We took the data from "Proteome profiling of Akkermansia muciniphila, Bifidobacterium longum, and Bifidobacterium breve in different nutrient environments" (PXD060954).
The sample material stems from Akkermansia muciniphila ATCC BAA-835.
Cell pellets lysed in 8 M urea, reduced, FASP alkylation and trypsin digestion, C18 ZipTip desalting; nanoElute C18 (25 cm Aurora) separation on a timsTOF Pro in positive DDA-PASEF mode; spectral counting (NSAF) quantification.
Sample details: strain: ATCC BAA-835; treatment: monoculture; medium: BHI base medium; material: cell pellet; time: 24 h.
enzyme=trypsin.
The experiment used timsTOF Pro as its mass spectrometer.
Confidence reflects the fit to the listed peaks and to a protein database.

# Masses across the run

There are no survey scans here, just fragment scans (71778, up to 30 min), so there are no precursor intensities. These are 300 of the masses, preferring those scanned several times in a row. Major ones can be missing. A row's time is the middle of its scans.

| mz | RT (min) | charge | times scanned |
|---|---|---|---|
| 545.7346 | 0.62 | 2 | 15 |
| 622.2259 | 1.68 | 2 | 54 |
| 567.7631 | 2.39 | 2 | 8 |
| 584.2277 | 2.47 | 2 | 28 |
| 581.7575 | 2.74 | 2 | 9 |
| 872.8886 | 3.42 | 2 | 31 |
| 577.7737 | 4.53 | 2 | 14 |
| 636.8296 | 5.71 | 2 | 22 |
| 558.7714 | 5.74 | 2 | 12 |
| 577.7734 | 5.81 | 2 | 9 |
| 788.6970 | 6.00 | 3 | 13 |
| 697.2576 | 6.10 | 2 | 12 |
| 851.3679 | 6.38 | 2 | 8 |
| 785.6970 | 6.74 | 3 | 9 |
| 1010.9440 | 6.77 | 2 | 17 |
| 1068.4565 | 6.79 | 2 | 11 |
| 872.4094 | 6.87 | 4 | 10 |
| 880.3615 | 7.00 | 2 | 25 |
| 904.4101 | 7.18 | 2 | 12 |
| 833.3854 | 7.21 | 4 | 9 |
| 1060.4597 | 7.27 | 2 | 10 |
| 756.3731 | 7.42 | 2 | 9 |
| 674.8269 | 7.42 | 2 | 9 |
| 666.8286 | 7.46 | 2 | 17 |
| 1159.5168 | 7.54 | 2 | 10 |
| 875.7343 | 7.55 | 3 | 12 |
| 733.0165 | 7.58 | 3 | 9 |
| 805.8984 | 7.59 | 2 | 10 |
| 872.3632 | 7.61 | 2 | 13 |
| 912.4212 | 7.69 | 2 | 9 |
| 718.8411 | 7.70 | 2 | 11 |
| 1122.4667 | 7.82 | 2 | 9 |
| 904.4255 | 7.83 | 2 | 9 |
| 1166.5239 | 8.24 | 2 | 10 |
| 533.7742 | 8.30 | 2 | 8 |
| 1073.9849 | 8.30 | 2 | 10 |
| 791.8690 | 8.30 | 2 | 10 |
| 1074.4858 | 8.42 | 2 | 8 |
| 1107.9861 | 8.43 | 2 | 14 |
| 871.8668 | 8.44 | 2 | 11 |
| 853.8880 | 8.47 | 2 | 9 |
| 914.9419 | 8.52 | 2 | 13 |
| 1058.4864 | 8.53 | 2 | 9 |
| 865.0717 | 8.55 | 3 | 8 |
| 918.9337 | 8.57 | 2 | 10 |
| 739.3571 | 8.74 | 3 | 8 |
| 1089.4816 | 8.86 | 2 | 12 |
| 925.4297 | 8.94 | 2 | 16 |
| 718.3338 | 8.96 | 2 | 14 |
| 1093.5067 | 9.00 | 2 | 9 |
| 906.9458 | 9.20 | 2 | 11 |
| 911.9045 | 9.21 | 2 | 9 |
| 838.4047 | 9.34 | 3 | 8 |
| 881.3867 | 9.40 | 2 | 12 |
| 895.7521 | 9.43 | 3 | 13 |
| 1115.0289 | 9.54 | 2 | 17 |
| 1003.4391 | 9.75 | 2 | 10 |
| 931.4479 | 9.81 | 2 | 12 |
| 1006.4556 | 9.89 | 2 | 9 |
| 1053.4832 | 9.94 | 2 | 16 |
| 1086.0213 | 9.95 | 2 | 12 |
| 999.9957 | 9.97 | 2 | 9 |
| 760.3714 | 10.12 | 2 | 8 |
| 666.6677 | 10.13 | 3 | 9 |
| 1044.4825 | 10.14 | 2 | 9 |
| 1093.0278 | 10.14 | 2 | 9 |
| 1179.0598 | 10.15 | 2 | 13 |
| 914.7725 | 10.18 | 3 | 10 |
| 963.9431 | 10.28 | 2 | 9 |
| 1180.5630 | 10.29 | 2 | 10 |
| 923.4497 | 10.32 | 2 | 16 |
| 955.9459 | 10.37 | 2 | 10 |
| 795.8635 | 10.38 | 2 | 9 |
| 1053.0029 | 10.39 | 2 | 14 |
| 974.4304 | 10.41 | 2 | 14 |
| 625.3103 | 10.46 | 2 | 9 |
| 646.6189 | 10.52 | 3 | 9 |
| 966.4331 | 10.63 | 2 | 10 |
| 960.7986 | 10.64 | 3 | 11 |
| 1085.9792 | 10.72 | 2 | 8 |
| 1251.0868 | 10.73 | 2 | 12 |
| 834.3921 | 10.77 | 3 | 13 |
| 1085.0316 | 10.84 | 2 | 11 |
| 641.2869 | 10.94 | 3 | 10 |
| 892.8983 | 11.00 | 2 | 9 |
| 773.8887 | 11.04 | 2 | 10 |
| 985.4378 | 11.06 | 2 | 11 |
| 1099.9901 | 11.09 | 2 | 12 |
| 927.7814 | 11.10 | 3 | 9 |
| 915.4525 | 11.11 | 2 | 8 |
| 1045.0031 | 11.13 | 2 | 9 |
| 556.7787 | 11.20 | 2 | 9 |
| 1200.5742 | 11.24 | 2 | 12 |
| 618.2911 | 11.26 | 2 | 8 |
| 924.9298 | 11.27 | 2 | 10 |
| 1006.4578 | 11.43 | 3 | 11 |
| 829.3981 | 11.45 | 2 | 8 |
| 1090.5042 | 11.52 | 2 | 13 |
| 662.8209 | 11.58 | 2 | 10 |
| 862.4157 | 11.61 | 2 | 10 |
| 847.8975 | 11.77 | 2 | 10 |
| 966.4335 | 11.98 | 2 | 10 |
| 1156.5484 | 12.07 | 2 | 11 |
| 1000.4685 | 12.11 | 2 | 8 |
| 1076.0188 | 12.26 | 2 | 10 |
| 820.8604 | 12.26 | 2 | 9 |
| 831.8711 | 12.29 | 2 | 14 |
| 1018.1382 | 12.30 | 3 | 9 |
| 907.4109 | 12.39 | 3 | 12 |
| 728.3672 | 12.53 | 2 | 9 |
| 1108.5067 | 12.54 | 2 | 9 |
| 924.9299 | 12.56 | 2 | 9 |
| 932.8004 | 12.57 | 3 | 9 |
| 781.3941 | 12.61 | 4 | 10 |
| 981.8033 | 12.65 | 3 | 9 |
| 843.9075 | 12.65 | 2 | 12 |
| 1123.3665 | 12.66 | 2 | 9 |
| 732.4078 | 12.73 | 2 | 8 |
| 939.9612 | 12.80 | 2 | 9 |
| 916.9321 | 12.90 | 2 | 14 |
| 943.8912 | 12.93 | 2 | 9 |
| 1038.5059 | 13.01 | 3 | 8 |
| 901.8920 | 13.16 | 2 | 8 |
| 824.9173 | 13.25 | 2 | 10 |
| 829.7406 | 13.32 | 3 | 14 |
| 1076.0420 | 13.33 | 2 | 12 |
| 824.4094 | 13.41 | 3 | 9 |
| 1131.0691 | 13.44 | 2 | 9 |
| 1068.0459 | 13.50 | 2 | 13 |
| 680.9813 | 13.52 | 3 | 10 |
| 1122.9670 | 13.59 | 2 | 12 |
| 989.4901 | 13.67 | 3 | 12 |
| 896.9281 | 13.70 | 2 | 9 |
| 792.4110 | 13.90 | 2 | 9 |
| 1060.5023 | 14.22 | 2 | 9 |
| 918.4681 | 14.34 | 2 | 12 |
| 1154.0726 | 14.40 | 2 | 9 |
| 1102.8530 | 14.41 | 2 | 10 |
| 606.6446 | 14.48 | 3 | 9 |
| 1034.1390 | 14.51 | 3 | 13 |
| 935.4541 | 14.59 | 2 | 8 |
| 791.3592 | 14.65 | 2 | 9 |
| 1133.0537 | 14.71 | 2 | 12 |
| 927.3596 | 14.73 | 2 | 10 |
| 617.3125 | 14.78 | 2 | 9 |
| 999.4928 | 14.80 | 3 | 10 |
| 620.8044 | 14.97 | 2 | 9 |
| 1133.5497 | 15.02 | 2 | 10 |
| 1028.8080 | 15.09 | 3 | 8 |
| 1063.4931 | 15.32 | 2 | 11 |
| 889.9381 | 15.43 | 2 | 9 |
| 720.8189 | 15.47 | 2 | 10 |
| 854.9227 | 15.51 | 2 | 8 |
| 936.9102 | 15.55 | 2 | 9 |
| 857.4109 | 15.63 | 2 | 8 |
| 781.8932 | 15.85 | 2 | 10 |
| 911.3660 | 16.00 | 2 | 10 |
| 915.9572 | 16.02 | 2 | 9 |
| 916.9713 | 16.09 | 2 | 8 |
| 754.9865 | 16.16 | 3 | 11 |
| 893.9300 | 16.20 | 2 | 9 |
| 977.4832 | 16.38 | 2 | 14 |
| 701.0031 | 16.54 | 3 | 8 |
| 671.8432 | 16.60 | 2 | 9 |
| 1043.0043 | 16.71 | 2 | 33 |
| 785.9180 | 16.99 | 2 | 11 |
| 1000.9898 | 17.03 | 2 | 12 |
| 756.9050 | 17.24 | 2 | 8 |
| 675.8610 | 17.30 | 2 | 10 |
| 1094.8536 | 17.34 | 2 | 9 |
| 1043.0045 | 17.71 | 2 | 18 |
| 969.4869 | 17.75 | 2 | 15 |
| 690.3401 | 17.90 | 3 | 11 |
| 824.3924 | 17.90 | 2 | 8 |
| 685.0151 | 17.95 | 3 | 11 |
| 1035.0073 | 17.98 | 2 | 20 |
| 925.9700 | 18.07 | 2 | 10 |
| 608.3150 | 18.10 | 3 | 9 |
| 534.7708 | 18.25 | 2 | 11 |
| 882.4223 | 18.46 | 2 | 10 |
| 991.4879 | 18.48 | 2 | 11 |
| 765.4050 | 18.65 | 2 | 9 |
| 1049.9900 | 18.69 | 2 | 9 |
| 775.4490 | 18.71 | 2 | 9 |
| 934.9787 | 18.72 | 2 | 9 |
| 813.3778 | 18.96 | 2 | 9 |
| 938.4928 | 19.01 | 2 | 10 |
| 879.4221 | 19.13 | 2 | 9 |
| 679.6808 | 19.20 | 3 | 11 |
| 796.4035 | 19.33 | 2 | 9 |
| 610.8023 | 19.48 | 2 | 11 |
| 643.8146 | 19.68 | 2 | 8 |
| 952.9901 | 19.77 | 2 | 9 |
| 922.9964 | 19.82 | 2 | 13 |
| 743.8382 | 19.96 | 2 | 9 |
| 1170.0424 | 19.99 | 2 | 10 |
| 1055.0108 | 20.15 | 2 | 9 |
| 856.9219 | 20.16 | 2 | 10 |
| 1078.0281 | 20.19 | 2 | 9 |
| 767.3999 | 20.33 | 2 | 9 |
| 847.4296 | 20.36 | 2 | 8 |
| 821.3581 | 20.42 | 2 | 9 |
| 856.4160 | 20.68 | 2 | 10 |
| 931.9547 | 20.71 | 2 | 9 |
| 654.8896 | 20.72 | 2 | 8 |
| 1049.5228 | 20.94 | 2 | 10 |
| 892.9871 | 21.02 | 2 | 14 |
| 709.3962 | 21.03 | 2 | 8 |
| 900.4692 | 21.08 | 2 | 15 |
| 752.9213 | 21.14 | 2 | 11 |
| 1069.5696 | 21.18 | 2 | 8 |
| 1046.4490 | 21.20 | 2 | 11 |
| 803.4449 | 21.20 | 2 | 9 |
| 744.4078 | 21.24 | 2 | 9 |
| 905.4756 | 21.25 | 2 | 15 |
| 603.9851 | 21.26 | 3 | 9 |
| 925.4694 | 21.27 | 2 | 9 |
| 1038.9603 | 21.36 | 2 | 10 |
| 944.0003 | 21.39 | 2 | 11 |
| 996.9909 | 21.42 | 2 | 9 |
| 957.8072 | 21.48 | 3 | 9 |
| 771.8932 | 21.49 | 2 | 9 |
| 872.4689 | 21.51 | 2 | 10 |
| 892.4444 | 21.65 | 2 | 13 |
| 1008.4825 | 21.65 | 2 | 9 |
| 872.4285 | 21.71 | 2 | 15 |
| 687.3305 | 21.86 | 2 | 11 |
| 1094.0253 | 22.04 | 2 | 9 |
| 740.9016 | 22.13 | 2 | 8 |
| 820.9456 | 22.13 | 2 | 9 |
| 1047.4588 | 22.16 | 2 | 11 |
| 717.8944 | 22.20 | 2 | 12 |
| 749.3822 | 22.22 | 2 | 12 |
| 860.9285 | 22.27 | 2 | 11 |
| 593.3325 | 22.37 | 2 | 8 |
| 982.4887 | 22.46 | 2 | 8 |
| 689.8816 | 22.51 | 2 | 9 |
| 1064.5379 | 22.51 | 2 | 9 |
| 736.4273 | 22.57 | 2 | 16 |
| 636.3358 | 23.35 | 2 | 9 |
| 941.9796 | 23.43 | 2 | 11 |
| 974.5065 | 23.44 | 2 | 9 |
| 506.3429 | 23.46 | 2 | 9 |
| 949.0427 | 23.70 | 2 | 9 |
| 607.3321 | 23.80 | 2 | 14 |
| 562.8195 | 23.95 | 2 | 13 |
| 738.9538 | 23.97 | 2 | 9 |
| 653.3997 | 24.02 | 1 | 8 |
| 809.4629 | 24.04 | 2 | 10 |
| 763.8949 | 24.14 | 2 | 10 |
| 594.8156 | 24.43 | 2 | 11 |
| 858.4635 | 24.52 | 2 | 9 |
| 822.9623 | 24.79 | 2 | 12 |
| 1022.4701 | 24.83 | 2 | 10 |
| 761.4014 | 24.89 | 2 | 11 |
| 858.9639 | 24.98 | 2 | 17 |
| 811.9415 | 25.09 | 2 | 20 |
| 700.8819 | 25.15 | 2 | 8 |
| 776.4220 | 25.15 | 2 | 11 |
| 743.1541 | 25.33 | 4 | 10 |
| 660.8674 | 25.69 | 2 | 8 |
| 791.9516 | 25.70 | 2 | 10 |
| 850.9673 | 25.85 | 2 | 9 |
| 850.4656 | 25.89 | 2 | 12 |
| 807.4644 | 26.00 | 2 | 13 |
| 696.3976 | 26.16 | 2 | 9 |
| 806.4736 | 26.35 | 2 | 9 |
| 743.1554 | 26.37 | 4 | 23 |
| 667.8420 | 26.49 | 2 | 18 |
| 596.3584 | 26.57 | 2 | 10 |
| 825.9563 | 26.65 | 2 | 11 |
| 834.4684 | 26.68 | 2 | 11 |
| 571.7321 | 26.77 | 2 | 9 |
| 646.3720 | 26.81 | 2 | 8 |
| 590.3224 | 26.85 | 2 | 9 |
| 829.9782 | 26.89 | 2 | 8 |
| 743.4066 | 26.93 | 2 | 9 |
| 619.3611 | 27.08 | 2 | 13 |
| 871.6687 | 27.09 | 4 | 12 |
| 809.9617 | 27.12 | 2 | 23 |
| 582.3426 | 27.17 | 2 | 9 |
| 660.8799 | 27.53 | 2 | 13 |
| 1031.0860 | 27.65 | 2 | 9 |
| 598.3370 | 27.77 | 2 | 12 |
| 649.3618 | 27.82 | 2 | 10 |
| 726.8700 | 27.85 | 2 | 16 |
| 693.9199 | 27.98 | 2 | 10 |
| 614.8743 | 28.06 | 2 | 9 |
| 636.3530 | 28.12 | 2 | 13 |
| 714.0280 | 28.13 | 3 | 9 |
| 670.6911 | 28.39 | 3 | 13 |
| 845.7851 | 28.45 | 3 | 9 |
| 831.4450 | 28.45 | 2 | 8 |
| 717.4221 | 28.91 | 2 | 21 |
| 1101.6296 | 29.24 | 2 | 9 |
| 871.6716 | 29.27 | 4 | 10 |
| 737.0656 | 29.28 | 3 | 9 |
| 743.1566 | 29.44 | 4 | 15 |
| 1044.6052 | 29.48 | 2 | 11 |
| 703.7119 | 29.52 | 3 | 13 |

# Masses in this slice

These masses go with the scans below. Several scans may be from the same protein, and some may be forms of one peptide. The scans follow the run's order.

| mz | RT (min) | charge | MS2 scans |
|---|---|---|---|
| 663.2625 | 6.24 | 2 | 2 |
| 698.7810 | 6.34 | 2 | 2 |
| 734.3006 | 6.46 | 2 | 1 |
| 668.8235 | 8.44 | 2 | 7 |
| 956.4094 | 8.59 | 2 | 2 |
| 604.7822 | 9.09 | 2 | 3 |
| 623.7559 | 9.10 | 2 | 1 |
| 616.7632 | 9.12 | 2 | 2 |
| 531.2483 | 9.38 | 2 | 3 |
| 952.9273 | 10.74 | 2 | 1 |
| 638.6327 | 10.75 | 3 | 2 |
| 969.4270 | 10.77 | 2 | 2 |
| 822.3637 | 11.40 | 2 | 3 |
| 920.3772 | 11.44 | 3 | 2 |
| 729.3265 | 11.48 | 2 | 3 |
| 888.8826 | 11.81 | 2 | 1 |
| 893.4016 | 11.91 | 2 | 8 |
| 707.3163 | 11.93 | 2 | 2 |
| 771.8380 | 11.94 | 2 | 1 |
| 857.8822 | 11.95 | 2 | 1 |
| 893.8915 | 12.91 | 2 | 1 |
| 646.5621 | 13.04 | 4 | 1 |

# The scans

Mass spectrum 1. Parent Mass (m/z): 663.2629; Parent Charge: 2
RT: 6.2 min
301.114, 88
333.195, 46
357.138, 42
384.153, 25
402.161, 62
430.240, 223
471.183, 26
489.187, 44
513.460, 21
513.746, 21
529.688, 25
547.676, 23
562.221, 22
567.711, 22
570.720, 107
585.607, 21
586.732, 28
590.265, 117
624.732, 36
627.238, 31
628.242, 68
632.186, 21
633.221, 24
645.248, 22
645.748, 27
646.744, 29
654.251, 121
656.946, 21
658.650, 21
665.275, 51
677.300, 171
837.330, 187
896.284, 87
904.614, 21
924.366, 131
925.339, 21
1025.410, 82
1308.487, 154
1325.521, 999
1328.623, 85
Annotation: 430.240: y4+, 590.265: y5+ +C[Carbamidomethyl], 677.300: y6+ +S, 837.330: y7+ +C[Carbamidomethyl], 924.366: y8+ +S, 1025.410: y9+ +T, 570.720: y10++ +D, 301.114: b3+ +AND, 402.161: b4+ +T, 489.187: b5+ +S, 896.284: b8+ +C[Carbamidomethyl]SC[Carbamidomethyl], 384.153: b4-H2O+, 471.183: b5-H2O+, 654.251: parent-H2O++, 1325.521: parent+
First choice: ANDTSC[Carbamidomethyl]SC[Carbamidomethyl]PSAR
Confidence: very strong
Source protein: DUF883 domain-containing protein (Amuc_0162, B2ULW2)

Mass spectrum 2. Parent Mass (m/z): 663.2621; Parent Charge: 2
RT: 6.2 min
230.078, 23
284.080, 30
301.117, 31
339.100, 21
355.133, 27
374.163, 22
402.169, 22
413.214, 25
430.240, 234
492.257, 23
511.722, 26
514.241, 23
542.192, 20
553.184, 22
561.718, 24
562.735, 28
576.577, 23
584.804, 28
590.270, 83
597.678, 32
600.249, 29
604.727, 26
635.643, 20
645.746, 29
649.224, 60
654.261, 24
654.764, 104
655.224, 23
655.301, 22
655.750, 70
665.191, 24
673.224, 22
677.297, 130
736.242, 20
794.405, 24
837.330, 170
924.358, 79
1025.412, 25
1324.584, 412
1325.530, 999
Same precursor as scan 1 and at about the same time. The peaks in common include that scan's b3+, b4+, y4+, y5+, y6+, y7+, y8+ and y9+.
Annotation: 430.240: y4+, 590.270: y5+ +C[Carbamidomethyl], 677.297: y6+ +S, 837.330: y7+ +C[Carbamidomethyl], 924.358: y8+ +S, 1025.412: y9+ +T, 301.117: b3+ +AND, 402.169: b4+ +T, 649.224: b6+ +SC[Carbamidomethyl], 736.242: b7+ +S, 413.214: y4-NH3+, 561.718: y10-H2O++, 374.163: a4+, 654.261: parent-H2O++, 654.764: parent-NH3++
First choice: ANDTSC[Carbamidomethyl]SC[Carbamidomethyl]PSAR
Confidence: very strong
Source protein: DUF883 domain-containing protein (Amuc_0162, B2ULW2)

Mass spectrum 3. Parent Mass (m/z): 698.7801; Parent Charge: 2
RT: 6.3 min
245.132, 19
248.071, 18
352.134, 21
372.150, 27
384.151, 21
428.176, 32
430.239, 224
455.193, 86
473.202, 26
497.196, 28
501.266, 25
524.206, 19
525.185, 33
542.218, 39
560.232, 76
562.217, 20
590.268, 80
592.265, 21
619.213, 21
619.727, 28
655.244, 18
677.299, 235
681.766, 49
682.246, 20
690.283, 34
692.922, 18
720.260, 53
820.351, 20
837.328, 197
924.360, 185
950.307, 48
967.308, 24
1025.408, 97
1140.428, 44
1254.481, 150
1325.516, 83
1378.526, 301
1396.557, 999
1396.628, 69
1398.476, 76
Compared with scan 1, this peptide measures about 71.03 Da heavier. Shared peaks include that scan's y4+, y5+, y6+, y7+, y8+ and y9+. Shifted by that mass: that scan's b3+ to 372.150 (b4+ here), b4+ to 473.202 (b5+ here), b5+ to 560.232 (b6+ here), b8+ to 967.308 (b9+ here).
Annotation: 430.239: y4+, 590.268: y5+ +C[Carbamidomethyl], 677.299: y6+ +S, 837.328: y7+ +C[Carbamidomethyl], 924.360: y8+ +S, 1025.408: y9+ +T, 1140.428: y10+ +D, 1254.481: y11+ +N, 1325.516: y12+ +A, 372.150: b4+, 473.202: b5+ +T, 560.232: b6+ +S, 720.260: b7+ +C[Carbamidomethyl], 967.308: b9+ +SC[Carbamidomethyl], 455.193: b5-H2O+, 542.218: b6-H2O+, 1396.557: parent+, 248.071: int(SC[Carbamidomethyl])
First choice: AANDTSC[Carbamidomethyl]SC[Carbamidomethyl]PSAR
Confidence: very strong
Source protein: DUF883 domain-containing protein (Amuc_0162, B2ULW2)

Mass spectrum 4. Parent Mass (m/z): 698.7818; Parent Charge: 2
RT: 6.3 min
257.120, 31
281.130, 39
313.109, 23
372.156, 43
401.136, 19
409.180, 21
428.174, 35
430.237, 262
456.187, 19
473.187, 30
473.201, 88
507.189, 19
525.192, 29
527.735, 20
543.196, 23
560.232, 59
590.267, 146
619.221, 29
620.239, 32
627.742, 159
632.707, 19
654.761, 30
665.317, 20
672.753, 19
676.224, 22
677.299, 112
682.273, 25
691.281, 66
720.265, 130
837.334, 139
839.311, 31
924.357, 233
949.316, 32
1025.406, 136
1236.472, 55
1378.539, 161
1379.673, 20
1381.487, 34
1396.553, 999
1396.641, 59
Same precursor as scan 3 and at about the same time. Recurring here: scan 3's b6+, b7+, y4+, y5+, y6+, y7+, y8+ and y9+.
Annotation: 430.237: y4+, 590.267: y5+ +C[Carbamidomethyl], 677.299: y6+ +S, 837.334: y7+ +C[Carbamidomethyl], 924.357: y8+ +S, 1025.406: y9+ +T, 627.742: y11++ +ND, 257.120: b3+ +AAN, 372.156: b4+ +D, 473.201: b5+ +T, 560.232: b6+ +S, 720.265: b7+ +C[Carbamidomethyl], 1236.472: y11-H2O+, 619.221: y11-NH3++, 654.761: y12-NH3++, 543.196: b6-NH3+, 949.316: b9-H2O+, 1396.553: parent+
First choice: AANDTSC[Carbamidomethyl]SC[Carbamidomethyl]PSAR
Confidence: very strong
Source protein: DUF883 domain-containing protein (Amuc_0162, B2ULW2)

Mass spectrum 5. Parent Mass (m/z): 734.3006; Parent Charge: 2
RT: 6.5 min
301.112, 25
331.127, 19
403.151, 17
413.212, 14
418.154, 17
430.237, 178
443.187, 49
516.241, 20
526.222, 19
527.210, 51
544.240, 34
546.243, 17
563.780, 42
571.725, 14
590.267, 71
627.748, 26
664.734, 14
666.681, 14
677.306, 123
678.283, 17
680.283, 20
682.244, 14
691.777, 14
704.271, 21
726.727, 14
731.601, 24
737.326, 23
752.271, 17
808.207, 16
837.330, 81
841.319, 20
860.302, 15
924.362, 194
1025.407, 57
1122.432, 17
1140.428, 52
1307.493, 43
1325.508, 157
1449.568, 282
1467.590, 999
Compared with scan 4, the neutral mass is about 71.04 Da heavier. The peaks in common include scan 4's y4+, y5+, y6+, y7+, y8+, y9+ and y11++. Shifted by that mass: scan 4's b4+ to 443.187 (b5+ here), b5+ to 544.240 (b6+ here).
Annotation: 430.237: y4+, 590.267: y5+ +C[Carbamidomethyl], 677.306: y6+ +S, 837.330: y7+ +C[Carbamidomethyl], 924.362: y8+ +S, 1025.407: y9+ +T, 1140.428: y10+ +D, 627.748: y11++ +N, 1325.508: y12+ +A, 443.187: b5+, 544.240: b6+ +T, 413.212: y4-NH3+, 1122.432: y10-H2O+, 1307.493: y12-H2O+, 526.222: b6-H2O+, 527.210: b6-NH3+, 516.241: a6+, 1467.590: parent+, 301.112: int(AND), 418.154: int(NDTS)
First choice: AAANDTSC[Carbamidomethyl]SC[Carbamidomethyl]PSAR
Confidence: very strong
Source protein: DUF883 domain-containing protein (Amuc_0162, B2ULW2)

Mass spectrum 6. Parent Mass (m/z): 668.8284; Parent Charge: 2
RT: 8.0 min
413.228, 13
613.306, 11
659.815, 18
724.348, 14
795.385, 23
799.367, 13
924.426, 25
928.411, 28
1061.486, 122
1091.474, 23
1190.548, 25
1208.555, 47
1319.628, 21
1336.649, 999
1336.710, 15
Annotation: 724.348: y6+, 795.385: y7+ +A, 924.426: y8+ +E, 1061.486: y9+ +H, 1208.555: y10+ +F, 413.228: b3+ +KFH, 613.306: b5+ +EA, 799.367: b7+ +GE, 928.411: b8+ +E, 1091.474: b9+ +Y, 1190.548: b10+ +V, 1336.649: parent+
First choice: KFHEAGEEYVK
Confidence: very strong
Source protein: DUF883 domain-containing protein (Amuc_0162, B2ULW2)

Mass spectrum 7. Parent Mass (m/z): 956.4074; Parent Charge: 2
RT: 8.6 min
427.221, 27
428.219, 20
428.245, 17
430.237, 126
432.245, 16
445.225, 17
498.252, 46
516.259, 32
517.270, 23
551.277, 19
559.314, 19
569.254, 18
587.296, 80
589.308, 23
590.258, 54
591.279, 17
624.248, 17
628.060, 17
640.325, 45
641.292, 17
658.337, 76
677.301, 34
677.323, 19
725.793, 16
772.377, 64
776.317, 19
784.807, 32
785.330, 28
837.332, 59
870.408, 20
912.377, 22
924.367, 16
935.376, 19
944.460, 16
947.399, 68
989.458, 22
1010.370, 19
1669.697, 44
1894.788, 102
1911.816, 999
Against scan 5, the neutral mass is about 444.21 Da heavier. Shared peaks include scan 5's y4+, y5+, y6+, y7+ and y8+.
Annotation: 430.237: y4+, 590.258: y5+ +C[Carbamidomethyl], 677.301: y6+ +S, 837.332: y7+ +C[Carbamidomethyl], 924.367: y8+ +S, 784.807: y15++, 1669.697: y16+ +T, 445.225: b4+, 516.259: b5+ +A, 587.296: b6+ +A, 658.337: b7+ +A, 772.377: b8+ +N, 725.793: y14-NH3++, 776.317: y15-NH3++, 427.221: b4-H2O+, 498.252: b5-H2O+, 640.325: b7-H2O+, 947.399: parent-H2O++
First choice: LETTAAANDTSC[Carbamidomethyl]SC[Carbamidomethyl]PSAR
Confidence: very strong
Source protein: DUF883 domain-containing protein (Amuc_0162, B2ULW2)

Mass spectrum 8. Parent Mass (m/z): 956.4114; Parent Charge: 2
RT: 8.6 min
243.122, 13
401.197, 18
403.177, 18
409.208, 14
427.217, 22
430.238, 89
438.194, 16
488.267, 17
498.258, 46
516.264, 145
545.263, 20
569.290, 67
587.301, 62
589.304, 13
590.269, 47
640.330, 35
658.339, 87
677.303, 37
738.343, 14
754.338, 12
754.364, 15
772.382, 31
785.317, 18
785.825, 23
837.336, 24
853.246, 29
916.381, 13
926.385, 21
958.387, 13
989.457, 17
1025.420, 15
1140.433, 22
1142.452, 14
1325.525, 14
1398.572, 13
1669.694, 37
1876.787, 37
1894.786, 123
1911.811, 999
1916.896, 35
The same precursor as scan 7 and at about the same time. Shared peaks include scan 7's b6+, b7+, b8+, y4+, y5+, y6+, y7+ and y16+.
Annotation: 430.238: y4+, 590.269: y5+ +C[Carbamidomethyl], 677.303: y6+ +S, 837.336: y7+ +C[Carbamidomethyl], 1025.420: y9+ +TS, 1140.433: y10+ +D, 1325.525: y12+ +AN, 1669.694: y16+, 516.264: b5+, 587.301: b6+ +A, 658.339: b7+ +A, 772.382: b8+ +N, 427.217: b4-H2O+, 498.258: b5-H2O+, 569.290: b6-H2O+, 640.330: b7-H2O+, 754.364: b8-H2O+, 488.267: a5+, 1911.811: parent+
First choice: LETTAAANDTSC[Carbamidomethyl]SC[Carbamidomethyl]PSAR
Confidence: very strong
Source protein: DUF883 domain-containing protein (Amuc_0162, B2ULW2)

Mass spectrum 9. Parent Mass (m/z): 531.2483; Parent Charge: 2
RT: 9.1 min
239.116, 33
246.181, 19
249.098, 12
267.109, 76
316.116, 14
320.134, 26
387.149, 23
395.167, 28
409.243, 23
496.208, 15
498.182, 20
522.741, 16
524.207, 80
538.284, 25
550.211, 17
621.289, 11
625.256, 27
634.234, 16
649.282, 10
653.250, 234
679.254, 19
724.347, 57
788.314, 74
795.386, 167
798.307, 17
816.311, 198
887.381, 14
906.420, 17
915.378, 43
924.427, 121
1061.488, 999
Relative to scan 6, this peptide measures about 275.16 Da lighter. Recurring here: scan 6's y6+, y7+ and y8+. Moved by the same mass: scan 6's b7+ to 524.207 (b5+ here), b8+ to 653.250 (b6+ here), b9+ to 816.311 (b7+ here), b10+ to 915.378 (b8+ here).
Annotation: 246.181: y2+ +VK, 409.243: y3+ +Y, 538.284: y4+ +E, 724.347: y6+ +GE, 795.386: y7+ +A, 924.427: y8+ +E, 267.109: b2+ +HE, 395.167: b4+ +AG, 524.207: b5+ +E, 653.250: b6+ +E, 816.311: b7+ +Y, 915.378: b8+ +V, 906.420: y8-H2O+, 249.098: b2-H2O+, 320.134: b3-H2O+, 798.307: b7-H2O+, 239.116: a2+, 625.256: a6+, 788.314: a7+, 887.381: a8+, 1061.488: parent+, 387.149: int(EAGE)
First choice: HEAGEEYVK
Confidence: very strong
Source protein: DUF883 domain-containing protein (Amuc_0162, B2ULW2)

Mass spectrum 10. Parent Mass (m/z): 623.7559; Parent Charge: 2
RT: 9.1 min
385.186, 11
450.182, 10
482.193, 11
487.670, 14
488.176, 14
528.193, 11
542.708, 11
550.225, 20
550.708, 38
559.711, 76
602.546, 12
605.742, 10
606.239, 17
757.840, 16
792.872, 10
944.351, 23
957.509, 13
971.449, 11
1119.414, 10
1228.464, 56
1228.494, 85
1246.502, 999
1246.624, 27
Annotation: 550.225: y9++, 550.708: b9++, 944.351: y8-H2O+, 1246.502: parent+
First choice: FHEAGEEYVK with a calcium ion in place of two protons (+37.947 Da) (unlocalised)
Confidence: weak
Source protein: DUF883 domain-containing protein (Amuc_0162, B2ULW2), if the peptide is right

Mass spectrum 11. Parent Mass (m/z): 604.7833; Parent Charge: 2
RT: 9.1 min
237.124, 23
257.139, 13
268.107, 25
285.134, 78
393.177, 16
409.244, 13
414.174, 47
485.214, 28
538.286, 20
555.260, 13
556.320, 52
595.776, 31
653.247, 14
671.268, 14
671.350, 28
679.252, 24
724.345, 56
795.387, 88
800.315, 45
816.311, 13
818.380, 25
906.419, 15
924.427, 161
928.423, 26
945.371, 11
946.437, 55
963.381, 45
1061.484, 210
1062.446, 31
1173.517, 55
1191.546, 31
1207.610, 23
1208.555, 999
Compared with scan 6, the neutral mass is about 128.09 Da lighter. Shared peaks include that scan's y6+, y7+, y8+ and y9+. Shifted by that mass: that scan's b3+ to 285.134 (b2+ here), b5+ to 485.214 (b4+ here), b7+ to 671.268 (b6+ here), b8+ to 800.315 (b7+ here), b9+ to 963.381 (b8+ here).
Annotation: 409.244: y3+ +YVK, 538.286: y4+ +E, 724.345: y6+ +GE, 795.387: y7+ +A, 924.427: y8+ +E, 1061.484: y9+ +H, 285.134: b2+ +FH, 414.174: b3+ +E, 485.214: b4+ +A, 671.268: b6+ +GE, 800.315: b7+ +E, 963.381: b8+ +Y, 1062.446: b9+ +V, 906.419: y8-H2O+, 945.371: b8-H2O+, 257.139: a2+, 595.776: parent-H2O++, 1208.555: parent+
First choice: FHEAGEEYVK
Confidence: very strong
Source protein: DUF883 domain-containing protein (Amuc_0162, B2ULW2)

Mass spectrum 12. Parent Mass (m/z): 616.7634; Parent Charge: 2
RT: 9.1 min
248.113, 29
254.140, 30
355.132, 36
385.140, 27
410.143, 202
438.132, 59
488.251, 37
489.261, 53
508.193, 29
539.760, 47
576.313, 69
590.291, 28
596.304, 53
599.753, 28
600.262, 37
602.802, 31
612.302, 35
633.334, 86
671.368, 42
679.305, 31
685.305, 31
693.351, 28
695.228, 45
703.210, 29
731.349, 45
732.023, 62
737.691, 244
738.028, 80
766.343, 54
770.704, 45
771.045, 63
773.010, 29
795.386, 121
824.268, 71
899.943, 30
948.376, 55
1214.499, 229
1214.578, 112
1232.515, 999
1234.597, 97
Annotation: 795.386: y7+, 948.376: y8+ +E[Cation:Al], 438.132: b3+ +FHE[Cation:Al], 695.228: b6+ +AGE, 824.268: b7+ +E
First choice: FHEAGEEYVK and an aluminium ion in place of three protons (+23.958 Da), position not fixed by the fragments
Confidence: weak
Source protein: DUF883 domain-containing protein (Amuc_0162, B2ULW2), if the peptide is right

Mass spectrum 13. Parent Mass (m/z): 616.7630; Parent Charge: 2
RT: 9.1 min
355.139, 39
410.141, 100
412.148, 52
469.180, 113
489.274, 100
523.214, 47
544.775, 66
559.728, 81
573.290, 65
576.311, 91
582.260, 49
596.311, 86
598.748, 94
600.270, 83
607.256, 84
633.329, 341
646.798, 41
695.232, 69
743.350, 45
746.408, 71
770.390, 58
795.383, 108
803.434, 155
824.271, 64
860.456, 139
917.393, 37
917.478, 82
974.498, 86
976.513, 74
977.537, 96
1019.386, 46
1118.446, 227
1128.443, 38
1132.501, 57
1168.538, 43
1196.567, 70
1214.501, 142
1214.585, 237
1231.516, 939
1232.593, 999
Annotation: 795.383: y7+, 695.232: b6+, 824.271: b7+ +E, 410.141: a3+
First choice: FHEAGEEYVK, carrying an aluminium ion in place of three protons (+23.958 Da) at an undetermined site
Confidence: weak
Source protein: DUF883 domain-containing protein (Amuc_0162, B2ULW2), if the peptide is right

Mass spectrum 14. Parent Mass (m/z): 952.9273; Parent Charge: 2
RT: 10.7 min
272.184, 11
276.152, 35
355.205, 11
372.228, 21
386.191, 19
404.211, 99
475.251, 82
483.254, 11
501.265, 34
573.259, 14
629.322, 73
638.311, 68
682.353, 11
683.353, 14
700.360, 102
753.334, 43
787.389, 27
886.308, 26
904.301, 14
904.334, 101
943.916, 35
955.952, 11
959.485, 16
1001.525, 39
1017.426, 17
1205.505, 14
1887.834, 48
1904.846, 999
Annotation: 276.152: y2+ +EK, 404.211: y3+ +Q, 475.251: y4+ +A, 638.311: y5+ +Y, 753.334: y6+ +D, 904.334: y7+ +C[Trioxidation], 1017.426: y8+ +I, 1205.505: y10+ +ST, 372.228: b4+, 501.265: b5+ +E, 629.322: b6+ +Q, 700.360: b7+ +A, 787.389: b8+ +S, 1001.525: b10+ +TI, 886.308: y7-H2O+, 483.254: b5-H2O+, 682.353: b7-H2O+, 943.916: parent-H2O++, 1904.846: parent+
First choice: KAATEQASTIC[Trioxidation]DYAQEK
Confidence: strong
Source protein: DUF883 domain-containing protein (Amuc_0162, B2ULW2)

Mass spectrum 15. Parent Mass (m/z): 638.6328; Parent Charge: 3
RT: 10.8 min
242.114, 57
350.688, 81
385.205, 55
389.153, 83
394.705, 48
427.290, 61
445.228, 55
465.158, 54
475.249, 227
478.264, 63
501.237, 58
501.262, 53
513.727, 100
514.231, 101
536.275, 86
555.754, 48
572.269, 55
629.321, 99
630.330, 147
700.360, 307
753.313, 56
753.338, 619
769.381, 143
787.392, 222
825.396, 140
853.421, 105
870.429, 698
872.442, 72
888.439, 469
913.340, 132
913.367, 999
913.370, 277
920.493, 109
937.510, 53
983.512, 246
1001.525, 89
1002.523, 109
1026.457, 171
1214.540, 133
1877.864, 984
Compared with scan 14, this peptide measures about 9.04 Da heavier. The peaks in common include scan 14's b5+, b6+, b7+, b8+, b10+, y4+ and y6+. Shifted by that mass: scan 14's y7+ to 913.370, y8+ to 1026.457, y10+ to 1214.540.
Annotation: 475.249: y4+, 753.338: y6+ +DY, 913.370: y7+ +C[Carbamidomethyl], 1026.457: y8+ +I, 513.727: y8++, 1214.540: y10+ +ST, 501.262: b5+, 629.321: b6+ +Q, 700.360: b7+ +A, 350.688: b7++, 787.392: b8+ +S, 888.439: b9+ +T, 1001.525: b10+ +I, 769.381: b8-H2O+, 870.429: b9-H2O+, 983.512: b10-H2O+, 572.269: b11-H2O++, 514.231: y8++ isotope, 1002.523: b10+ isotope
First choice: KAATEQASTIC[Carbamidomethyl]DYAQEK
Confidence: very strong
Source protein: DUF883 domain-containing protein (Amuc_0162, B2ULW2)

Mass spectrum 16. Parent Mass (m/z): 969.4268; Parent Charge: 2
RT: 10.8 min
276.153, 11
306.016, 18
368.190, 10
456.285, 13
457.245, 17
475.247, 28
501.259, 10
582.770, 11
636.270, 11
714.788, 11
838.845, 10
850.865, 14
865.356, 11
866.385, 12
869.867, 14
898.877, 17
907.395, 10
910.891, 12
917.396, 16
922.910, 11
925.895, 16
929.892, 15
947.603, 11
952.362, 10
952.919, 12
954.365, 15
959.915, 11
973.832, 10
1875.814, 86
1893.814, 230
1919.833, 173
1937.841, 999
Annotation: 276.153: y2+ +EK, 475.247: y4+ +AQ, 869.867: y15++, 501.259: b5+, 457.245: y4-H2O+, 1937.841: parent+
First choice: KAATEQASTIC[Carbamidomethyl]DYAQEK with an aluminium ion in place of three protons (+23.958 Da); the site is not settled
Confidence: weak
Source protein: DUF883 domain-containing protein (Amuc_0162, B2ULW2), if the peptide is right

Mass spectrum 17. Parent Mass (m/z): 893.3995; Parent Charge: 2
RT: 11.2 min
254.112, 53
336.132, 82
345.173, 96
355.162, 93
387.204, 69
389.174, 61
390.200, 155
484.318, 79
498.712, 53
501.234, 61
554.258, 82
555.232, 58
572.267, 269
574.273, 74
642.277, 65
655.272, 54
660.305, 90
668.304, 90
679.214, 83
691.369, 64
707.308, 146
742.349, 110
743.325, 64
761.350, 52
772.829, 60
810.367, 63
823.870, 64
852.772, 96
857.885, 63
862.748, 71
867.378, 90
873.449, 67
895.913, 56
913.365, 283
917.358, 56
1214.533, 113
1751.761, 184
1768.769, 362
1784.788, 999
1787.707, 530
Compared with scan 15, this peptide measures about 128.09 Da lighter. Shared peaks include scan 15's y7+ and y10+. Shifted by that mass: that scan's b6+ to 501.234 (b5+ here), b7+ to 572.267 (b6+ here).
Annotation: 913.365: y7+, 1214.533: y10+ +STI, 707.308: y12++ +QA, 857.885: y15++ +ATE, 501.234: b5+, 572.267: b6+ +A, 355.162: b4-H2O+, 554.258: b6-H2O+, 555.232: b6-NH3+, 642.277: b7-NH3+, 742.349: b8-H2O+, 743.325: b8-NH3+
First choice: AATEQASTIC[Carbamidomethyl]DYAQEK
Confidence: strong
Source protein: DUF883 domain-containing protein (Amuc_0162, B2ULW2)

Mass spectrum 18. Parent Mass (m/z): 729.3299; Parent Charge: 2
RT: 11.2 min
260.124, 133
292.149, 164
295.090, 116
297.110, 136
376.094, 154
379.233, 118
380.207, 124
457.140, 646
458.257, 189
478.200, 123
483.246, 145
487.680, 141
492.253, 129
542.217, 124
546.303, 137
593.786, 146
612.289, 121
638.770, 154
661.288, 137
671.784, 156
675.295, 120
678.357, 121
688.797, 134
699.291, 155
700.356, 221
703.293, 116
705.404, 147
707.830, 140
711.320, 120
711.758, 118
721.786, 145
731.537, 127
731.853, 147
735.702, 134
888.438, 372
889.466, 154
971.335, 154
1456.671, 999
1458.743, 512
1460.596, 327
Against scan 15, this peptide measures about 456.23 Da lighter. Shared peaks include that scan's b7+ and b9+. Moved by the same mass: scan 15's y6+ to 297.110 (y2+ here), y7+ to 457.140 (y3+ here).
Annotation: 297.110: y2+ +DY, 457.140: y3+ +C[Carbamidomethyl], 700.356: b7+, 888.438: b9+ +ST, 612.289: b6-NH3+, 492.253: b10-H2O++, 260.124: int(AST)
First choice: KAATEQASTIC[Carbamidomethyl]DY
Confidence: moderate
Source protein: DUF883 domain-containing protein (Amuc_0162, B2ULW2), if the peptide is right

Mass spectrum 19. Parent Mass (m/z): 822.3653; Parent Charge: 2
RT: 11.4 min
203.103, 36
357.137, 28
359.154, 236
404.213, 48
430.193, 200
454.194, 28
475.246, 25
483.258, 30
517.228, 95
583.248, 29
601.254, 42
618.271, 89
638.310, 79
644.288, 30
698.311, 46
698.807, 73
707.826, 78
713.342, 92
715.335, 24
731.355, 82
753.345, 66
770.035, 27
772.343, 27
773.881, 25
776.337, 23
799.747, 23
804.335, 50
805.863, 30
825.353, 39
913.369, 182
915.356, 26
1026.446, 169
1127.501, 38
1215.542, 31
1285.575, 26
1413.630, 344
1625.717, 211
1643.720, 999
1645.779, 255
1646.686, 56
Relative to scan 15, this peptide measures about 270.16 Da lighter. The peaks in common include that scan's y4+, y6+, y7+ and y8+. Shifted by that mass: scan 15's b6+ to 359.154 (b3+ here), b7+ to 430.193 (b4+ here), b8+ to 517.228 (b5+ here), b9+ to 618.271 (b6+ here), b10+ to 731.355 (b7+ here).
Annotation: 404.213: y3+ +QEK, 475.246: y4+ +A, 638.310: y5+ +Y, 753.345: y6+ +D, 913.369: y7+ +C[Carbamidomethyl], 1026.446: y8+ +I, 1127.501: y9+ +T, 1285.575: y11+ +AS, 1413.630: y12+ +Q, 359.154: b3+ +TEQ, 430.193: b4+ +A, 517.228: b5+ +S, 618.271: b6+ +T, 731.355: b7+ +I, 698.311: y12-H2O++, 698.807: y12-NH3++, 601.254: b6-NH3+, 713.342: b7-H2O+, 203.103: a2+, 1643.720: parent+
First choice: TEQASTIC[Carbamidomethyl]DYAQEK
Confidence: very strong
Source protein: DUF883 domain-containing protein (Amuc_0162, B2ULW2)

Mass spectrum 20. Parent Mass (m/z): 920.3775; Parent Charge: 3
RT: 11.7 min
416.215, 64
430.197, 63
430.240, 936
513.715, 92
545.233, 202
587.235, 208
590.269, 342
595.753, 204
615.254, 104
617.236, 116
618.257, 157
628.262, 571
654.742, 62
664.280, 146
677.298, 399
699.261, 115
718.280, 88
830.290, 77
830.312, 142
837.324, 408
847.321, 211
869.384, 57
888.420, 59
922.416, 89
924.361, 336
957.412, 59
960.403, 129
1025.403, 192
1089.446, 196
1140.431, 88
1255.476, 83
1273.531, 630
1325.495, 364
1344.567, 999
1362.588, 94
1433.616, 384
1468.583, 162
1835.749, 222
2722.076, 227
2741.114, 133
Relative to scan 8, the neutral mass is about 847.30 Da heavier. Shared peaks include that scan's y4+, y5+, y6+, y7+, y9+ and y10+.
Annotation: 430.240: y4+, 590.269: y5+ +C[Carbamidomethyl], 677.298: y6+ +S, 837.324: y7+ +C[Carbamidomethyl], 924.361: y8+ +S, 1025.403: y9+ +T, 1140.431: y10+ +D, 1255.476: y11+ +N[Deamidated], 699.261: y13++ +AA, 1468.583: y14+ +A, 617.236: b5+, 718.280: b6+ +T, 847.321: b7+ +E, 960.403: b8+ +L, 1089.446: b9+ +E, 1362.588: b12+ +TTA, 1433.616: b13+ +A, 1835.749: b17+, 654.742: y12-H2O++, 830.290: b7-NH3+, 1273.531: b11-H2O+, 1344.567: b12-H2O+
First choice: MQDNQTELETTAAAN[Deamidated]DTSC[Carbamidomethyl]SC[Carbamidomethyl]PSAR
Confidence: moderate
Close rivals: MQDNQTELETTAAANDTSC[Carbamidomethyl]SC[Carbamidomethyl]PSAR with an M+1 precursor - very weak
Source protein: DUF883 domain-containing protein (Amuc_0162, B2ULW2)

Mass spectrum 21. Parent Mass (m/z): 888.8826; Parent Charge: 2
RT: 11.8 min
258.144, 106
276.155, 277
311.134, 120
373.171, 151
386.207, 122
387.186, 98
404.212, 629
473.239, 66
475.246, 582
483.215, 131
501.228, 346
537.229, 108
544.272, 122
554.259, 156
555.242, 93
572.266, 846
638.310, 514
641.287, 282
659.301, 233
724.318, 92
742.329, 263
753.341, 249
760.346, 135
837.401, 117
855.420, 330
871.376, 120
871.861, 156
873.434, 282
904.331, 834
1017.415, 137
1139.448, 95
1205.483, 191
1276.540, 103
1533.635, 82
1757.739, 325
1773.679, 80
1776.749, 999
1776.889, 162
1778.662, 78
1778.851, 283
Against scan 17, this peptide measures about 9.03 Da lighter. The peaks in common include that scan's b5+ and b6+. Moved by the same mass: that scan's y7+ to 904.331, y10+ to 1205.483.
Annotation: 276.155: y2+ +EK, 404.212: y3+ +Q, 475.246: y4+ +A, 638.310: y5+ +Y, 753.341: y6+ +D, 904.331: y7+ +C[Trioxidation], 1017.415: y8+ +I, 1205.483: y10+ +ST, 1276.540: y11+ +A, 1533.635: y13+ +EQ, 373.171: b4+, 501.228: b5+ +Q, 572.266: b6+ +A, 659.301: b7+ +S, 760.346: b8+ +T, 873.434: b9+ +I, 1139.448: b11+ +C[Trioxidation]D, 258.144: y2-H2O+, 386.207: y3-H2O+, 387.186: y3-NH3+, 483.215: b5-H2O+, 554.259: b6-H2O+, 555.242: b6-NH3+, 641.287: b7-H2O+, 742.329: b8-H2O+, 855.420: b9-H2O+, 544.272: a6+, 1776.749: parent+
First choice: AATEQASTIC[Trioxidation]DYAQEK
Confidence: strong
Source protein: DUF883 domain-containing protein (Amuc_0162, B2ULW2)

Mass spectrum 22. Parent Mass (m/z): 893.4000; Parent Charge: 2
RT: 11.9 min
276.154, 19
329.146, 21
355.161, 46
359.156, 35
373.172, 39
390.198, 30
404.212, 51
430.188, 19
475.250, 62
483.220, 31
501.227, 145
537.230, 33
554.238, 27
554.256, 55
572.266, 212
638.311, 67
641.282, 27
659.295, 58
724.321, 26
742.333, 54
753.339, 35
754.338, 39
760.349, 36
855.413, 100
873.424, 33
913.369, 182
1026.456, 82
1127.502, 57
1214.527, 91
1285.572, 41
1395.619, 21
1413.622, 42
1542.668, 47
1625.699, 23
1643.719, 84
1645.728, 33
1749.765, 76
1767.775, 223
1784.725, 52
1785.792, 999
The same precursor as scan 17. Shared peaks include scan 17's b5+, b6+, y7+ and y10+.
Annotation: 276.154: y2+ +EK, 404.212: y3+ +Q, 475.250: y4+ +A, 638.311: y5+ +Y, 753.339: y6+ +D, 913.369: y7+ +C[Carbamidomethyl], 1026.456: y8+ +I, 1127.502: y9+ +T, 1214.527: y10+ +S, 1285.572: y11+ +A, 1413.622: y12+ +Q, 1542.668: y13+ +E, 1643.719: y14+ +T, 373.172: b4+, 501.227: b5+ +Q, 572.266: b6+ +A, 659.295: b7+ +S, 760.349: b8+ +T, 873.424: b9+ +I, 1395.619: y12-H2O+, 1625.699: y14-H2O+, 355.161: b4-H2O+, 483.220: b5-H2O+, 554.256: b6-H2O+, 641.282: b7-H2O+, 742.333: b8-H2O+, 855.413: b9-H2O+, 1785.792: parent+, 329.146: int(EQA), 359.156: int(TEQ)
First choice: AATEQASTIC[Carbamidomethyl]DYAQEK
Confidence: very strong
Source protein: DUF883 domain-containing protein (Amuc_0162, B2ULW2)

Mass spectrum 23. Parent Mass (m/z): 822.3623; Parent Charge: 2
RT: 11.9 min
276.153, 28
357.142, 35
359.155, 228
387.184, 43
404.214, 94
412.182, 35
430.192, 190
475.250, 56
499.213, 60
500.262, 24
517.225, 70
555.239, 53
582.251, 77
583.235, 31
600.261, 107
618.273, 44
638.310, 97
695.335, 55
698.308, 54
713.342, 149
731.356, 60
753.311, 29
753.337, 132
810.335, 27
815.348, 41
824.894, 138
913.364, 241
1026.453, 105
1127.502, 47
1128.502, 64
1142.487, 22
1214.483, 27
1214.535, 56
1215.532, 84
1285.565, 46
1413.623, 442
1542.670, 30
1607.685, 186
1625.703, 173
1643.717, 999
Same precursor as scan 19. The peaks in common include scan 19's y4+, y5+, y6+, y7+, y8+, y9+, y11+ and y12+.
Annotation: 276.153: y2+ +EK, 404.214: y3+ +Q, 475.250: y4+ +A, 638.310: y5+ +Y, 753.337: y6+ +D, 913.364: y7+ +C[Carbamidomethyl], 1026.453: y8+ +I, 1127.502: y9+ +T, 1214.535: y10+ +S, 1285.565: y11+ +A, 1413.623: y12+ +Q, 1542.670: y13+ +E, 359.155: b3+ +TEQ, 430.192: b4+ +A, 517.225: b5+ +S, 618.273: b6+ +T, 731.356: b7+ +I, 387.184: y3-NH3+, 698.308: y12-H2O++, 412.182: b4-H2O+, 499.213: b5-H2O+, 600.261: b6-H2O+, 713.342: b7-H2O+, 1643.717: parent+, 1128.502: y9+ isotope, 1215.532: y10+ isotope
First choice: TEQASTIC[Carbamidomethyl]DYAQEK
Confidence: very strong
Source protein: DUF883 domain-containing protein (Amuc_0162, B2ULW2)

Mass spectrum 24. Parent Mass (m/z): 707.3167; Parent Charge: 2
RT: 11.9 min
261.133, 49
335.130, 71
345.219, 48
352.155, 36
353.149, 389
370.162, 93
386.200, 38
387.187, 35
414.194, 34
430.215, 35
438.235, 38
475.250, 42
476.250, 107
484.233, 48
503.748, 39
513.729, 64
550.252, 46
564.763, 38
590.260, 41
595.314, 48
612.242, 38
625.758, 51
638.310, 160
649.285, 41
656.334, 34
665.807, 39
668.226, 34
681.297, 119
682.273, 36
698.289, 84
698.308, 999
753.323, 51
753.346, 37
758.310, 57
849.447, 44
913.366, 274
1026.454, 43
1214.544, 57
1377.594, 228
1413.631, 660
Compared with scan 23, this peptide measures about 230.09 Da lighter. Shared peaks include scan 23's y4+, y5+, y6+, y7+, y8+ and y10+.
Annotation: 475.250: y4+, 638.310: y5+ +Y, 753.346: y6+ +D, 913.366: y7+ +C[Carbamidomethyl], 1026.454: y8+ +I, 513.729: y8++, 1214.544: y10+ +ST, 386.200: y3-H2O+, 387.187: y3-NH3+, 484.233: b5-NH3+, 758.310: b7-H2O+, 698.308: parent-H2O++, 1413.631: parent+
First choice: QASTIC[Carbamidomethyl]DYAQEK
Confidence: very strong
Source protein: DUF883 domain-containing protein (Amuc_0162, B2ULW2)

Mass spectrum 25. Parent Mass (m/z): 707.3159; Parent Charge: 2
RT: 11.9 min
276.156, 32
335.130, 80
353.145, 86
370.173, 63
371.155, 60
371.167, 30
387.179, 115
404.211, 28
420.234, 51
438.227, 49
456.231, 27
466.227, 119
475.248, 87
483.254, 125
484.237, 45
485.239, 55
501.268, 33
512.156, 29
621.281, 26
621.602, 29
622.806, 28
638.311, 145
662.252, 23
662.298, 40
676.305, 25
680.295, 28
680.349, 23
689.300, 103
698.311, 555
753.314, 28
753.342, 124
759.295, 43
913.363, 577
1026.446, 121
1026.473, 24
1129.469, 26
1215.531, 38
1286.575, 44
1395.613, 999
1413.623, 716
Same precursor as scan 24 and at about the same time. Shared peaks include that scan's y4+, y5+, y6+, y7+ and y8+.
Annotation: 276.156: y2+ +EK, 404.211: y3+ +Q, 475.248: y4+ +A, 638.311: y5+ +Y, 753.342: y6+ +D, 913.363: y7+ +C[Carbamidomethyl], 1026.446: y8+ +I, 501.268: b5+, 387.179: y3-NH3+, 621.281: y5-NH3+, 370.173: b4-H2O+, 371.155: b4-NH3+, 483.254: b5-H2O+, 484.237: b5-NH3+, 759.295: b7-NH3+, 698.311: parent-H2O++, 1413.623: parent+
First choice: QASTIC[Carbamidomethyl]DYAQEK
Confidence: very strong
Source protein: DUF883 domain-containing protein (Amuc_0162, B2ULW2)

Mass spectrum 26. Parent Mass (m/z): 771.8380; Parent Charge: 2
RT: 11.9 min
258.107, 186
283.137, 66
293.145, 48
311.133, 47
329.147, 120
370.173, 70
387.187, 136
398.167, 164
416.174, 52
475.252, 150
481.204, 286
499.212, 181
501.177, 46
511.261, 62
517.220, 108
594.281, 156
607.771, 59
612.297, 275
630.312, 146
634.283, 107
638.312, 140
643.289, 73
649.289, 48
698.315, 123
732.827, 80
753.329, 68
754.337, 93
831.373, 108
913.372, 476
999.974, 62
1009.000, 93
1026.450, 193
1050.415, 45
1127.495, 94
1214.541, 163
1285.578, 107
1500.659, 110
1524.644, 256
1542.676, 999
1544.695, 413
Against scan 23, the neutral mass is about 101.05 Da lighter. Recurring here: scan 23's y4+, y5+, y6+, y7+, y8+, y9+, y10+ and y11+. Shifted by that mass: scan 23's b3+ to 258.107 (b2+ here), b4+ to 329.147 (b3+ here), b5+ to 416.174 (b4+ here), b6+ to 517.220 (b5+ here), b7+ to 630.312 (b6+ here).
Annotation: 475.252: y4+, 638.312: y5+ +Y, 753.329: y6+ +D, 913.372: y7+ +C[Carbamidomethyl], 1026.450: y8+ +I, 1127.495: y9+ +T, 1214.541: y10+ +S, 607.771: y10++, 1285.578: y11+ +A, 643.289: y11++, 258.107: b2+ +EQ, 329.147: b3+ +A, 416.174: b4+ +S, 517.220: b5+ +T, 630.312: b6+ +I, 387.187: y3-NH3+, 634.283: y11-H2O++, 698.315: y12-H2O++, 311.133: b3-H2O+, 398.167: b4-H2O+, 499.212: b5-H2O+, 612.297: b6-H2O+, 1050.415: b9-H2O+, 1542.676: parent+
First choice: EQASTIC[Carbamidomethyl]DYAQEK
Confidence: very strong
Source protein: DUF883 domain-containing protein (Amuc_0162, B2ULW2)

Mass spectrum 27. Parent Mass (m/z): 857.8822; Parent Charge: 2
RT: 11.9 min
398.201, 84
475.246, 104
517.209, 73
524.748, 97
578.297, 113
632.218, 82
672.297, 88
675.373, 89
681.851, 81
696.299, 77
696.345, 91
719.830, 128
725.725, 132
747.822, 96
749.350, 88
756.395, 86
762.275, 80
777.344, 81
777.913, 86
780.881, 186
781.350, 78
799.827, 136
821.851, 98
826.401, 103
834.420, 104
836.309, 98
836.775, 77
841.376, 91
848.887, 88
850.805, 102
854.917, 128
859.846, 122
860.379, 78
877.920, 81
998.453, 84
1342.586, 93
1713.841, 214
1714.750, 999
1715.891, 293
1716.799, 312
Annotation: 475.246: y4+, 848.887: parent-H2O++, 1714.750: parent+
First choice: ATEQASTIC[Carbamidomethyl]DYAQEK
Confidence: weak
Source protein: DUF883 domain-containing protein (Amuc_0162, B2ULW2), if the peptide is right

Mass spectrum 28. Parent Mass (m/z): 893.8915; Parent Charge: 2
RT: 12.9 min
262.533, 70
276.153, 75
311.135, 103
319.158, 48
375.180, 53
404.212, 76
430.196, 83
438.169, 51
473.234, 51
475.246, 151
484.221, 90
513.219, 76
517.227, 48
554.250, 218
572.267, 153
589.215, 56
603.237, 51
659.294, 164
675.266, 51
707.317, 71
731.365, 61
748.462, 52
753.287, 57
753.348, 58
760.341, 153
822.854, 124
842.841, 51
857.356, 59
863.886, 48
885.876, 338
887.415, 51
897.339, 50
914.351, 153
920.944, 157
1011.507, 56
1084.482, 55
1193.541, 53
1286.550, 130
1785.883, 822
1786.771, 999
Annotation: -
First choice: not identified

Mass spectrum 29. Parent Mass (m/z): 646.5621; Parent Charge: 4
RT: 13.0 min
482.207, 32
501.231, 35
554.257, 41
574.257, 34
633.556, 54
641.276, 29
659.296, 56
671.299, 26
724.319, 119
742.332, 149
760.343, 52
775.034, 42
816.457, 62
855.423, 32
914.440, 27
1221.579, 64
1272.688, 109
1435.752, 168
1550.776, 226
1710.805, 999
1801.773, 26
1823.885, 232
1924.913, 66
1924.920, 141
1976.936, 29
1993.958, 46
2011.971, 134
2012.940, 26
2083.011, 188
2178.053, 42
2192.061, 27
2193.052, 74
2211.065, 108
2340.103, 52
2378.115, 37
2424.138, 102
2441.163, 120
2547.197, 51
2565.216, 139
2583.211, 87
Against scan 22, this peptide measures about 797.43 Da heavier. The peaks in common include that scan's b5+, b7+ and b8+. Shifted by that mass: that scan's y4+ to 1272.688 (y11+ here), y5+ to 1435.752 (y12+ here), y6+ to 1550.776 (y13+ here), y7+ to 1710.805 (y14+ here), y8+ to 1823.885 (y15+ here).
Annotation: 816.457: y7+, 1272.688: y11+, 1435.752: y12+ +Y, 1550.776: y13+ +D, 1710.805: y14+ +C[Carbamidomethyl], 1823.885: y15+ +I, 1924.920: y16+ +T, 2011.971: y17+ +S, 2083.011: y18+ +A, 2211.065: y19+ +Q, 2340.103: y20+ +E, 2441.163: y21+ +T, 501.231: b5+, 659.296: b7+ +AS, 760.343: b8+ +T, 1993.958: y17-H2O+, 2193.052: y19-H2O+, 2424.138: y21-NH3+, 554.257: b6-H2O+, 742.332: b8-H2O+, 855.423: b9-H2O+
First choice: AATEQASTIC[Carbamidomethyl]DYAQEKGEVIRDK
Confidence: very strong
Source protein: DUF883 domain-containing protein (Amuc_0162, B2ULW2)

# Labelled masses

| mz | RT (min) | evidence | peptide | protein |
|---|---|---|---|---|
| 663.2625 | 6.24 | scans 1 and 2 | ANDTSC[Carbamidomethyl]SC[Carbamidomethyl]PSAR | DUF883 domain-containing protein (B2ULW2) |
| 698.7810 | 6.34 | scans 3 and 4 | AANDTSC[Carbamidomethyl]SC[Carbamidomethyl]PSAR | DUF883 domain-containing protein (B2ULW2) |
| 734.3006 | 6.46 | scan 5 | AAANDTSC[Carbamidomethyl]SC[Carbamidomethyl]PSAR | DUF883 domain-containing protein (B2ULW2) |
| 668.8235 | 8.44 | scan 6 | KFHEAGEEYVK | DUF883 domain-containing protein (B2ULW2) |
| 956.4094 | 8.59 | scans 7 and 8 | LETTAAANDTSC[Carbamidomethyl]SC[Carbamidomethyl]PSAR | DUF883 domain-containing protein (B2ULW2) |
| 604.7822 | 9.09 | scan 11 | FHEAGEEYVK | DUF883 domain-containing protein (B2ULW2) |
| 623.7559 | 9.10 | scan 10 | FHEAGEEYVK with a calcium ion in place of two protons (+37.947 Da) (unlocalised) (only a guess) | DUF883 domain-containing protein (B2ULW2), if the peptide is right |
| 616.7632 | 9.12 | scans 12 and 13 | FHEAGEEYVK + an aluminium ion in place of three protons (+23.958 Da) (site open) (only a guess) | DUF883 domain-containing protein (B2ULW2), if the peptide is right |
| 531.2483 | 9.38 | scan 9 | HEAGEEYVK | DUF883 domain-containing protein (B2ULW2) |
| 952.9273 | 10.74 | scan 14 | KAATEQASTIC[Trioxidation]DYAQEK | DUF883 domain-containing protein (B2ULW2) |
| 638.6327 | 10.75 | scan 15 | KAATEQASTIC[Carbamidomethyl]DYAQEK | DUF883 domain-containing protein (B2ULW2) |
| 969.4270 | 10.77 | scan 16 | KAATEQASTIC[Carbamidomethyl]DYAQEK plus an aluminium ion in place of three protons (+23.958 Da), site not determined (only a guess) | DUF883 domain-containing protein (B2ULW2), if the peptide is right |
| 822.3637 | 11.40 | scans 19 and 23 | TEQASTIC[Carbamidomethyl]DYAQEK | DUF883 domain-containing protein (B2ULW2) |
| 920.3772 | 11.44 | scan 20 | MQDNQTELETTAAAN[Deamidated]DTSC[Carbamidomethyl]SC[Carbamidomethyl]PSAR (uncertain) | DUF883 domain-containing protein (B2ULW2) |
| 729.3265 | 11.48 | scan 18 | KAATEQASTIC[Carbamidomethyl]DY (uncertain) | DUF883 domain-containing protein (B2ULW2), if the peptide is right |
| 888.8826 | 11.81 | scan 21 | AATEQASTIC[Trioxidation]DYAQEK | DUF883 domain-containing protein (B2ULW2) |
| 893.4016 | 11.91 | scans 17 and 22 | AATEQASTIC[Carbamidomethyl]DYAQEK | DUF883 domain-containing protein (B2ULW2) |
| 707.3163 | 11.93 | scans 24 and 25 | QASTIC[Carbamidomethyl]DYAQEK | DUF883 domain-containing protein (B2ULW2) |
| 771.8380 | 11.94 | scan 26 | EQASTIC[Carbamidomethyl]DYAQEK | DUF883 domain-containing protein (B2ULW2) |
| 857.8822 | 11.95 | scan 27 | ATEQASTIC[Carbamidomethyl]DYAQEK (uncertain) | DUF883 domain-containing protein (B2ULW2), if the peptide is right |
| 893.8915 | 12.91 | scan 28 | unassigned | - |
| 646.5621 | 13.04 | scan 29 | AATEQASTIC[Carbamidomethyl]DYAQEKGEVIRDK | DUF883 domain-containing protein (B2ULW2) |

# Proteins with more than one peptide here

- Scans 1, 2, 3, 4, 5, 6, 7, 8, 9, 11, 14, 15, 17, 19, 20, 21, 22, 23, 24, 25, 26 and 29: 14 peptides of DUF883 domain-containing protein (Amuc_0162, B2ULW2). These scans cover residues 1-25, 48-71 and 74-84 of its 108 residues. Scans 10, 12, 13, 16, 18 and 27 may belong here too.